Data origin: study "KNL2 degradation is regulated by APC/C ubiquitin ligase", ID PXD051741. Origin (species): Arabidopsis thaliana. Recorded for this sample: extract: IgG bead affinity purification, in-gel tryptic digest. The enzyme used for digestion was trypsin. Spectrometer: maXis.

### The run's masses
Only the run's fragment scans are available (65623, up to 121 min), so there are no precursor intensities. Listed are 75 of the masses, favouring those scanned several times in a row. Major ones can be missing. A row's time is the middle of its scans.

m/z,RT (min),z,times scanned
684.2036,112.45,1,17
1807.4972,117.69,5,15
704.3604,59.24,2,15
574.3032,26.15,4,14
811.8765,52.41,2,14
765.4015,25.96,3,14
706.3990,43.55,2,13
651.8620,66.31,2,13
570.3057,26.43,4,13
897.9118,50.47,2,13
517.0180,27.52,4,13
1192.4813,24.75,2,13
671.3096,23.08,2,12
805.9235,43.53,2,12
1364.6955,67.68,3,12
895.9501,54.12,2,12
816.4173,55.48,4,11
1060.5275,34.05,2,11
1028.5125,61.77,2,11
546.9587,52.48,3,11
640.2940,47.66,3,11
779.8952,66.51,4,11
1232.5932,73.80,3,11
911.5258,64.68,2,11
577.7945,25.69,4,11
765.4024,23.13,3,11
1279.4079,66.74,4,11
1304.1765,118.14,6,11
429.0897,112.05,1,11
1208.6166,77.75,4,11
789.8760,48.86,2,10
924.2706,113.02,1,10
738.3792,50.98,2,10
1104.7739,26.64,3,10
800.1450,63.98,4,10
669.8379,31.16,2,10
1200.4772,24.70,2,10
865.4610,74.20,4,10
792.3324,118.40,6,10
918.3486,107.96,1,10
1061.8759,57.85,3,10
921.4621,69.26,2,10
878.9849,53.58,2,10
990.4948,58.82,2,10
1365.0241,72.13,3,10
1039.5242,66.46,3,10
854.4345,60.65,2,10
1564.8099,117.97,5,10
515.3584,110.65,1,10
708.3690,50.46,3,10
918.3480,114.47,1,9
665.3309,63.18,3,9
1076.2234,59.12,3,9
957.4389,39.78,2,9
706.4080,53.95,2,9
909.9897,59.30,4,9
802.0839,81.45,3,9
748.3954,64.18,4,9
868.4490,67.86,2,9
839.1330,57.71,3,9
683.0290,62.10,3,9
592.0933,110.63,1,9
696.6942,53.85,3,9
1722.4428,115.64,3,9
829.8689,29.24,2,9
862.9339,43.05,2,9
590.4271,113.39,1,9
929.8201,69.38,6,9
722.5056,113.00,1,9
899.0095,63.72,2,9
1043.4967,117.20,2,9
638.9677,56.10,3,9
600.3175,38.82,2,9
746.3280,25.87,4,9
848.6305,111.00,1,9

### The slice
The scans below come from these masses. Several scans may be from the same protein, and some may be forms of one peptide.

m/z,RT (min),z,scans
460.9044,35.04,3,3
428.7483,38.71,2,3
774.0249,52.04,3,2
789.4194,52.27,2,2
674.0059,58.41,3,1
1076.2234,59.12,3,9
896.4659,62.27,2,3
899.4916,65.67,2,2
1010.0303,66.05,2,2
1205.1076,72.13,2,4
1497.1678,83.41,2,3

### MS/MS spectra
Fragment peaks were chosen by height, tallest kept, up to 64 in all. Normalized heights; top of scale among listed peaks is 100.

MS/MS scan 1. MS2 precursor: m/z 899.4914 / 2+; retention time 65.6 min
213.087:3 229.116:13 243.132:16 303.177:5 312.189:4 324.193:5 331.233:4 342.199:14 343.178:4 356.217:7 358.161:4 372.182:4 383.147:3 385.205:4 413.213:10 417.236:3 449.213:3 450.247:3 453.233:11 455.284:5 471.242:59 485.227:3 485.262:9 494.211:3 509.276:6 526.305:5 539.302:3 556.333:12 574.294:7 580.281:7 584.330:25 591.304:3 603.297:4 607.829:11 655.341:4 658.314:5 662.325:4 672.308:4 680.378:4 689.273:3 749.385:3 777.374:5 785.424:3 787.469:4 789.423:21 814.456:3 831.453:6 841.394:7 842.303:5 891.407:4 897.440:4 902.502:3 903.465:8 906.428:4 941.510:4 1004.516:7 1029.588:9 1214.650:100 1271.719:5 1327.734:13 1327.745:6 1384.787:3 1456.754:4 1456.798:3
Candidate: VEIEIAEM(+15.99)RQLQPLL (30%)
From: hypothetical protein (AT9943_LOCUS20657, A0A7G2FFR8), if the peptide is right
Assigned peaks: 229.116 [b2], 243.132 [internal-EI], 324.193 [b3-H2O], 342.199 [b3], 356.217 [internal-IEI], 453.233 [b4-H2O], 471.242 [b4], 485.262 [internal-EIEI], 526.305 [internal-RQLQ], 556.333 [a5], 584.330 [b5], 607.829 [y10^2], 785.424 [y13^2], 1214.650 [y10], 1327.745 [y11], 1456.754 [b12], 1456.798 [y12]

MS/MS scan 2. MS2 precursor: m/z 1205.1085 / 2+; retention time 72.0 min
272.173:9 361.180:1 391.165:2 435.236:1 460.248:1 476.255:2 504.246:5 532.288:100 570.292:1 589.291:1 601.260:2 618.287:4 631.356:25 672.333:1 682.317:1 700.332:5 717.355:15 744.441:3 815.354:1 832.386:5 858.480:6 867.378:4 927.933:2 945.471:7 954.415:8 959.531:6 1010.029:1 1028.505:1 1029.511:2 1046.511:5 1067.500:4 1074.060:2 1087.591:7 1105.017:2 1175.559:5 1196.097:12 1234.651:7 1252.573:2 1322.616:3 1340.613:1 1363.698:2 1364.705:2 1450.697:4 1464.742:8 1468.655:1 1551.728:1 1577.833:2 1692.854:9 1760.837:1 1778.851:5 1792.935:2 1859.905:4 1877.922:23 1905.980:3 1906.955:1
Candidate: FDGAINVDITEFQTNLVPYPR (99%)
From: Tubulin alpha-5 chain (TUBA5, B9DHQ0) (or a close relative)
Assigned peaks: 272.173 [y2], 391.165 [b4], 435.236 [y3], 504.246 [b5], 532.288 [y4], 601.260 [b6-NH3], 618.287 [b6], 631.356 [y5], 700.332 [b7-NH3], 717.355 [b7], 744.441 [y6], 815.354 [b8-NH3], 832.386 [b8], 858.480 [y7], 945.471 [b9], 959.531 [y8], 1010.029 [y17^2], 1028.505 [b10-H2O], 1046.511 [b10], 1074.060 [y19^2], 1087.591 [y9], 1175.559 [b11], 1196.097 [parent-H2O^2], 1234.651 [y10], 1322.616 [b12], 1363.698 [y11], 1364.705 [y11+i], 1450.697 [b13], 1464.742 [y12], 1551.728 [b14], 1577.833 [y13], 1692.854 [y14], 1760.837 [b16-H2O], 1778.851 [b16], 1859.905 [b17-H2O], 1877.922 [b17], 1905.980 [y16]

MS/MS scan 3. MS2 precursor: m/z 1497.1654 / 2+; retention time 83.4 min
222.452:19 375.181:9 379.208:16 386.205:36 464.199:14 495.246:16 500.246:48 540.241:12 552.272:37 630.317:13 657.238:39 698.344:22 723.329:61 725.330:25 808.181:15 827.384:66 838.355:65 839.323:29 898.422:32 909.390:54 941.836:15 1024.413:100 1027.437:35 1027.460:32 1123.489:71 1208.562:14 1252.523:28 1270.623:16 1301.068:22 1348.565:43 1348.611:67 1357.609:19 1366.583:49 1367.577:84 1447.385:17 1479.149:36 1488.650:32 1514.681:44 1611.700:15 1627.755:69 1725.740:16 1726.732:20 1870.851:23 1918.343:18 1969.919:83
Candidate: SLGQNPTEAELQDMINEVDADGNGTIDF (99%)
From: Calmodulin-6 (CAM6, Q03509) (or a close relative)
Assigned peaks: 386.205 [b4], 495.246 [y4], 500.246 [b5], 552.272 [y5], 698.344 [b7], 723.329 [y7], 827.384 [b8], 838.355 [y8], 898.422 [b9], 909.390 [y9], 1024.413 [y10], 1027.460 [b10], 1123.489 [y11], 1252.523 [y12], 1348.565 [y13-H2O], 1366.583 [y13], 1488.650 [parent-NH3^2], 1514.681 [b14], 1627.755 [b15], 1725.740 [y16], 1726.732 [y16+i], 1870.851 [b17], 1969.919 [b18]

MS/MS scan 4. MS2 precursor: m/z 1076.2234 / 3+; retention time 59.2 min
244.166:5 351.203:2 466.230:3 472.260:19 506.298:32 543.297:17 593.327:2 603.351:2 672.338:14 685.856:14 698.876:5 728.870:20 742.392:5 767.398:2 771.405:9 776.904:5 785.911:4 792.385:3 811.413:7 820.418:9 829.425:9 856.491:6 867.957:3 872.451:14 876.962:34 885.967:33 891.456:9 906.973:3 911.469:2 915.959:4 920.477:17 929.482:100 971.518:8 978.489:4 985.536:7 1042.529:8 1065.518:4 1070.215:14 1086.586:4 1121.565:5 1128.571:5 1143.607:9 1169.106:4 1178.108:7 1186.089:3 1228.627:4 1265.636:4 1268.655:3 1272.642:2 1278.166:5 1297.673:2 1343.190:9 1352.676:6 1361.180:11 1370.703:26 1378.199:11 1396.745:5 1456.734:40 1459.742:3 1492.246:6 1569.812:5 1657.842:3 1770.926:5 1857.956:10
Candidate: unknown

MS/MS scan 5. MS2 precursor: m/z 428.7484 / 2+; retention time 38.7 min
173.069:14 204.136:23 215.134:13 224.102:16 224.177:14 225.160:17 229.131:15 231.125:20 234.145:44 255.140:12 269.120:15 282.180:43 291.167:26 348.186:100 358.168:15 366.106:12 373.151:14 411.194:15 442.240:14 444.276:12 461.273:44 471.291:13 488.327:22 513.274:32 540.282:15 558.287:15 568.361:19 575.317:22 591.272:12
Candidate: no confident match

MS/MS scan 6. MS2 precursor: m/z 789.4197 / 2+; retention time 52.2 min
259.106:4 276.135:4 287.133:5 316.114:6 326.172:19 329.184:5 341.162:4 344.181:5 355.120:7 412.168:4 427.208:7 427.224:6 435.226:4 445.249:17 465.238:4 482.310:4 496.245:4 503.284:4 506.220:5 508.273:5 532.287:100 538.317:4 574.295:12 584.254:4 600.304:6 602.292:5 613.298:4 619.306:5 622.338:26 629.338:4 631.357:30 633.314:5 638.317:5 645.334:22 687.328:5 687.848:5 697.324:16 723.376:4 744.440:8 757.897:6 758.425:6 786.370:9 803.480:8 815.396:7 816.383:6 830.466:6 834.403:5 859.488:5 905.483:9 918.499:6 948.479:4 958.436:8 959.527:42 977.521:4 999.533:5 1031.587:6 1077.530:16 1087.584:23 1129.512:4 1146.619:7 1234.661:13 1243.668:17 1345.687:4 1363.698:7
Compared with scan 2, the neutral mass is about 831.38 Da lighter. The peaks in common include scan 2's y4, y5, y6, y8, y9, y10 and y11. Shifted by that mass: that scan's b11 to 344.181 (b3 here), b13 to 619.306 (b5 here).
Candidate: ITEFQTNLVPYPR (99%)
From: Tubulin alpha-5 chain (TUBA5, B9DHQ0) (or a close relative)
Assigned peaks: 276.135 [internal-FQ], 326.172 [b3-H2O], 329.184 [internal-TNL], 344.181 [b3], 532.287 [y4], 619.306 [b5], 631.357 [y5], 744.440 [y6], 816.383 [b7-H2O], 834.403 [b7], 959.527 [y8], 1087.584 [y9], 1234.661 [y10], 1345.687 [y11-H2O], 1363.698 [y11]

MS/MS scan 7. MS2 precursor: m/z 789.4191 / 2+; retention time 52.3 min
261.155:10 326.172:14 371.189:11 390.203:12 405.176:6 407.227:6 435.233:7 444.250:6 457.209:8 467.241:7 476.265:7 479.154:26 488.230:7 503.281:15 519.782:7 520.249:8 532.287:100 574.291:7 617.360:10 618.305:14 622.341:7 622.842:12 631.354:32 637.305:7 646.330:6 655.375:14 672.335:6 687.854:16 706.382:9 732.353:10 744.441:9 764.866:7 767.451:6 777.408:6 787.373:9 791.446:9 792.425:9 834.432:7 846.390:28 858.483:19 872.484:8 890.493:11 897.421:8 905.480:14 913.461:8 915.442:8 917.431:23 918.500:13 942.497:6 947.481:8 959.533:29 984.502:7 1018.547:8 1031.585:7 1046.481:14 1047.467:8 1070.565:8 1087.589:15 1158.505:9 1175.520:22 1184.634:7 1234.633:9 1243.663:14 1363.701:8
Same precursor as scan 6 and at about the same time. Shared peaks include that scan's y4, y5, y6, y8, y9 and y11.
Candidate: ITEFQTNLVPYPR (99%)
From: Tubulin alpha-5 chain (TUBA5, B9DHQ0) (or a close relative)
Assigned peaks: 326.172 [b3-H2O], 405.176 [internal-EFQ], 435.233 [y3], 532.287 [y4], 631.354 [y5], 744.441 [y6], 858.483 [y7], 942.497 [y8-NH3], 947.481 [b8], 959.533 [y8], 1070.565 [y9-NH3], 1087.589 [y9], 1363.701 [y11]

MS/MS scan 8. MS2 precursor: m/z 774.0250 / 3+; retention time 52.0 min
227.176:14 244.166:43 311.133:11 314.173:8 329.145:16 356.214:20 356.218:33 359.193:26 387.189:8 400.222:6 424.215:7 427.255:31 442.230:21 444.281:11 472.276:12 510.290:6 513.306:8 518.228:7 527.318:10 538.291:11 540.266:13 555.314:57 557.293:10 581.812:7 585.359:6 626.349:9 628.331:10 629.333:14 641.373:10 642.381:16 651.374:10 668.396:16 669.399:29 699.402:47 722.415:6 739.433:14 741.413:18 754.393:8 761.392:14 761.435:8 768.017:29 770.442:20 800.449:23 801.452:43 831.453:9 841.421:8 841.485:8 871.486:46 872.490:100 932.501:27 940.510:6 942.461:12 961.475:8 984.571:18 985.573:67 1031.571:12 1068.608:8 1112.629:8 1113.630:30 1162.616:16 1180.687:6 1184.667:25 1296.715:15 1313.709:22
Candidate: WDDMEKIWHHTFYNELR (60%)
From: Actin-12 (ACT12, P53497) (or a close relative), if the peptide is right
Assigned peaks: 400.222 [y3-NH3], 540.266 [y8^2], 768.017 [parent-H2O^3], 841.421 [y6], 942.461 [y7]

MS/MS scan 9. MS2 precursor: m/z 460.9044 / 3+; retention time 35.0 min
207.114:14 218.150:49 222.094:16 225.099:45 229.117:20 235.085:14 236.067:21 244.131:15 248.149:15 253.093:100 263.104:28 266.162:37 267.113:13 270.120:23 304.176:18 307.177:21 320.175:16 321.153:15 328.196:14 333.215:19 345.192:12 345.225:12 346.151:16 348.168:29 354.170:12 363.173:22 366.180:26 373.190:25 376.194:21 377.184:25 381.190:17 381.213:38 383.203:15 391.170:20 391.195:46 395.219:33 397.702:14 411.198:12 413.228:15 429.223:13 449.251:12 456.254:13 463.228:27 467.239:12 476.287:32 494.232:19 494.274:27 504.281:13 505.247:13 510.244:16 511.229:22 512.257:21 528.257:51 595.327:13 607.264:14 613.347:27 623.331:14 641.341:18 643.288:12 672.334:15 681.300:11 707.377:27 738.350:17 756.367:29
Candidate: IDHKFDLMYAK (99%)
From: Tubulin alpha-5 chain (TUBA5, B9DHQ0) (or a close relative)
Assigned peaks: 218.150 [y2], 229.117 [b2], 348.168 [b3-H2O], 366.180 [b3], 381.190 [internal-DHK], 381.213 [y3], 391.195 [internal-KFD], 413.228 [internal-HKF], 494.274 [b4], 504.281 [internal-KFDL], 512.257 [y4], 528.257 [internal-DHKF], 613.347 [a5], 623.331 [b5-H2O], 641.341 [b5], 738.350 [b6-H2O], 756.367 [b6]

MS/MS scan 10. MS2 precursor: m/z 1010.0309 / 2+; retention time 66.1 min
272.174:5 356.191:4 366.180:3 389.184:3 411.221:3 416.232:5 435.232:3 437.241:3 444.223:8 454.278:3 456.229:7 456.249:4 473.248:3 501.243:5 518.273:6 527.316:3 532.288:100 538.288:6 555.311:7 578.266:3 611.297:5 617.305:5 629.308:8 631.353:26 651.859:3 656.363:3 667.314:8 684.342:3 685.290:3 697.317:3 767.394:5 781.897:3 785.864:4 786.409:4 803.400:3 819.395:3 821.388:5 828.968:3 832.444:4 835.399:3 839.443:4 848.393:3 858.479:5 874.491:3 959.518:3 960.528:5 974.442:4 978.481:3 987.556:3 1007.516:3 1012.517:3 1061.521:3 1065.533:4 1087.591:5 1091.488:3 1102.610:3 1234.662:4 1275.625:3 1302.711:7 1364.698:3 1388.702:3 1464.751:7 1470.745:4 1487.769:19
Relative to scan 2, the neutral mass is about 390.16 Da lighter. The peaks in common include scan 2's y3, y4, y5, y7, y8, y9, y10 and y12. Shifted by that mass: scan 2's b9 to 555.311 (b5 here), b10 to 656.363 (b6 here), b16 to 1388.702 (b12 here), b17 to 1487.769 (b13 here).
Candidate: INVDITEFQTNLVPYPR (99%)
From: Tubulin alpha-5 chain (TUBA5, B9DHQ0) (or a close relative)
Assigned peaks: 272.174 [y2], 435.232 [y3], 527.316 [a5], 532.288 [y4], 538.288 [b5-NH3], 555.311 [b5], 631.353 [y5], 656.363 [b6], 767.394 [b7-H2O], 858.479 [y7], 959.518 [y8], 1087.591 [y9], 1234.662 [y10], 1275.625 [b11], 1388.702 [b12], 1464.751 [y12], 1470.745 [b13-NH3], 1487.769 [b13]

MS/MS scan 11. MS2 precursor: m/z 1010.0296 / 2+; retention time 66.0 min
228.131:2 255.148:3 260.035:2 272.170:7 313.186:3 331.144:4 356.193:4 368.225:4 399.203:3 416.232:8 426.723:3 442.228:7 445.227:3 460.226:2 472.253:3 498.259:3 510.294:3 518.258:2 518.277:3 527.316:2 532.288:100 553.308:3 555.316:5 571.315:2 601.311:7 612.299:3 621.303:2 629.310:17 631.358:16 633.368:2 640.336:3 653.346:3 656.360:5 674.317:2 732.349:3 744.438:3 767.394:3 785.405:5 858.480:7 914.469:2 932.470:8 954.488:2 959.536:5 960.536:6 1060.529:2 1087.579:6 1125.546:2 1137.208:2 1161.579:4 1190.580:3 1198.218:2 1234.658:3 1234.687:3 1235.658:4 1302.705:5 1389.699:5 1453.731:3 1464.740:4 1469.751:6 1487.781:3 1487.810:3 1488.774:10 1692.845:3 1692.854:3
Same precursor as scan 10 and at about the same time. Shared peaks include scan 10's y2, y4, y5, y7, y8, y9, y10 and y12.
Candidate: INVDITEFQTNLVPYPR (99%)
From: Tubulin alpha-5 chain (TUBA5, B9DHQ0) (or a close relative)
Assigned peaks: 228.131 [b2], 255.148 [y2-NH3], 272.170 [y2], 442.228 [b4], 527.316 [a5], 532.288 [y4], 555.316 [b5], 631.358 [y5], 656.360 [b6], 744.438 [y6], 767.394 [b7-H2O], 785.405 [b7], 858.480 [y7], 914.469 [b8-H2O], 932.470 [b8], 959.536 [y8], 1060.529 [b9], 1087.579 [y9], 1161.579 [b10], 1234.658 [y10], 1235.658 [y10+i], 1464.740 [y12], 1469.751 [b13-H2O], 1487.781 [b13], 1692.854 [y14]

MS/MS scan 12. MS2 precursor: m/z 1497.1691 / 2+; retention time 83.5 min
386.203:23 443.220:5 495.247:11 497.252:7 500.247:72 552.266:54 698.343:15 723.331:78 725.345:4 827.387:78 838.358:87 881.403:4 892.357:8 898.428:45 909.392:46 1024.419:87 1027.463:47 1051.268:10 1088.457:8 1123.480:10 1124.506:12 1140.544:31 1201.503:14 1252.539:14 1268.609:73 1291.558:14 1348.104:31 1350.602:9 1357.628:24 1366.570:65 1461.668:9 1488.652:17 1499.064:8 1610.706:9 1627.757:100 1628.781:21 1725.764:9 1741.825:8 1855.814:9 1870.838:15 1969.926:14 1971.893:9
Same precursor as scan 3 and at about the same time. The peaks in common include that scan's y5, y7, y8, y9, y10, y11, y12 and y13.
Candidate: SLGQNPTEAELQDMINEVDADGNGTIDF (99%)
From: Calmodulin-6 (CAM6, Q03509) (or a close relative)
Assigned peaks: 386.203 [b4], 495.247 [y4], 500.247 [b5], 552.266 [y5], 698.343 [b7], 723.331 [y7], 827.387 [b8], 838.358 [y8], 881.403 [b9-NH3], 892.357 [y9-NH3], 898.428 [b9], 909.392 [y9], 1024.419 [y10], 1027.463 [b10], 1123.480 [y11], 1140.544 [b11], 1252.539 [y12], 1268.609 [b12], 1366.570 [y13], 1461.668 [y14-H2O], 1488.652 [parent-NH3^2], 1610.706 [y15], 1627.757 [b15], 1741.825 [b16], 1870.838 [b17], 1969.926 [b18]

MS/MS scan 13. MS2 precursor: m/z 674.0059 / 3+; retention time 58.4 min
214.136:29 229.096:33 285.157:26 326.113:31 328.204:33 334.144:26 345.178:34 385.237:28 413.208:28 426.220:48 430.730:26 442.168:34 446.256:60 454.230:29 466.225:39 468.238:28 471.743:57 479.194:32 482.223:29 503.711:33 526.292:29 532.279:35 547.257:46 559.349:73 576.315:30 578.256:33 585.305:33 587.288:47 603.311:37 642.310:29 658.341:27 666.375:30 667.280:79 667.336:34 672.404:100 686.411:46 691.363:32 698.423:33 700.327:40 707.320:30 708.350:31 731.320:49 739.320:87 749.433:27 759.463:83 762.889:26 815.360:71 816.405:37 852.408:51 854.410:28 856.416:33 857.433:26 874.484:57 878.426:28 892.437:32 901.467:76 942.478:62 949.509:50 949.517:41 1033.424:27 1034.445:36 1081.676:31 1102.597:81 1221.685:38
Candidate: no reliable match

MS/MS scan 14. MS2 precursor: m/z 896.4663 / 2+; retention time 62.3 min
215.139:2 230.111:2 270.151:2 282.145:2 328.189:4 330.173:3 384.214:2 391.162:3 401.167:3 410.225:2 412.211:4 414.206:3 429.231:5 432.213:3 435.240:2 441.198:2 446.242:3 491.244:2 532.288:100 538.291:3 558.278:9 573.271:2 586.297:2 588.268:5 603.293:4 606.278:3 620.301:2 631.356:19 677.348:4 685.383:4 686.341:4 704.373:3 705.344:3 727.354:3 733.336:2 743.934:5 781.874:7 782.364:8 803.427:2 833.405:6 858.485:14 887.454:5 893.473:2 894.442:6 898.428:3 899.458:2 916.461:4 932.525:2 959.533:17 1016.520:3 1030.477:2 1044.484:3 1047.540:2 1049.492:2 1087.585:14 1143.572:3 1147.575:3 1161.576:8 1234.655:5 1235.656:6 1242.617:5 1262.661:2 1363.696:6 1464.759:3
Against scan 6, the neutral mass is about 214.09 Da heavier. Shared peaks include that scan's y4, y5, y8, y9, y10 and y11. Shifted by that mass: that scan's b3 to 558.278 (b5 here), b5 to 833.405 (b7 here).
Candidate: VDITEFQTNLVPYPR (99%)
From: Tubulin alpha-5 chain (TUBA5, B9DHQ0) (or a close relative)
Assigned peaks: 215.139 [internal-IT], 328.189 [b3], 429.231 [b4], 435.240 [y3], 532.288 [y4], 558.278 [b5], 631.356 [y5], 677.348 [a6], 705.344 [b6], 833.405 [b7], 858.485 [y7], 887.454 [parent-H2O^2], 959.533 [y8], 1030.477 [b9-H2O], 1087.585 [y9], 1143.572 [b10-H2O], 1161.576 [b10], 1234.655 [y10], 1235.656 [y10+i], 1242.617 [b11-H2O], 1363.696 [y11], 1464.759 [y12]

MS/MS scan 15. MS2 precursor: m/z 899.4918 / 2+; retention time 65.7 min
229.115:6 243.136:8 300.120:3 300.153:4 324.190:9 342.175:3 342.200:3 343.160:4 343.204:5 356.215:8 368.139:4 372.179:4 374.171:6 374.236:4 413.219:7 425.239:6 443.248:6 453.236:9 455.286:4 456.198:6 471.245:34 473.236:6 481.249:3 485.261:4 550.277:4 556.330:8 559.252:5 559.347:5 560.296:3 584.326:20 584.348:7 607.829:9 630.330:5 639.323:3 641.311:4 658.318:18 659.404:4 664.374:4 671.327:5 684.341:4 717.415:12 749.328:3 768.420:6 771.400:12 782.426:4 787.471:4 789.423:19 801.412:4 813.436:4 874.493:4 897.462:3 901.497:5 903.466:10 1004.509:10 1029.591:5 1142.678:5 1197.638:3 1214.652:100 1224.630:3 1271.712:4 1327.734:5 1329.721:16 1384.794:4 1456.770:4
Candidate: VEIEIAEM(+15.99)RQLQPLL (45%)
From: hypothetical protein (AT9943_LOCUS20657, A0A7G2FFR8), if the peptide is right
Assigned peaks: 229.115 [b2], 324.190 [b3-H2O], 342.200 [b3], 356.215 [internal-IEI], 443.248 [a4], 453.236 [b4-H2O], 471.245 [b4], 485.261 [internal-EIEI], 556.330 [a5], 584.326 [b5], 607.829 [y10^2], 664.374 [y11^2], 1197.638 [y10-NH3], 1214.652 [y10], 1327.734 [y11]

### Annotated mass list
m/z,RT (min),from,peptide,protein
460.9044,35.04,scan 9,IDHKFDLMYAK,TUBA5 (or a close relative)
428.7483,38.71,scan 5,unknown,-
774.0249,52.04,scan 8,WDDMEKIWHHTFYNELR (uncertain),"ACT12 (or a close relative), if the peptide is right"
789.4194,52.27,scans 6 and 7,ITEFQTNLVPYPR,TUBA5 (or a close relative)
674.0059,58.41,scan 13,unknown,-
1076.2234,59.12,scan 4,unknown,-
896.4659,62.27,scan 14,VDITEFQTNLVPYPR,TUBA5 (or a close relative)
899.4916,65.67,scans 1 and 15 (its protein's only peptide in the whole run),VEIEIAEM(+15.99)RQLQPLL (only a guess),"hypothetical protein (A0A7G2FFR8), if the peptide is right (rests on one peptide)"
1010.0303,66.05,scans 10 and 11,INVDITEFQTNLVPYPR,TUBA5 (or a close relative)
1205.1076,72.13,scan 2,FDGAINVDITEFQTNLVPYPR,TUBA5 (or a close relative)
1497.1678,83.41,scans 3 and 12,SLGQNPTEAELQDMINEVDADGNGTIDF,CAM6 (or a close relative)

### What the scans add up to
- Scans 2, 6, 7, 9, 10, 11 and 14: 5 peptides of Tubulin alpha-5 chain (TUBA5, B9DHQ0). These scans cover residues 244-264 and 391-401 of its 450 residues. Each could also come from a close relative.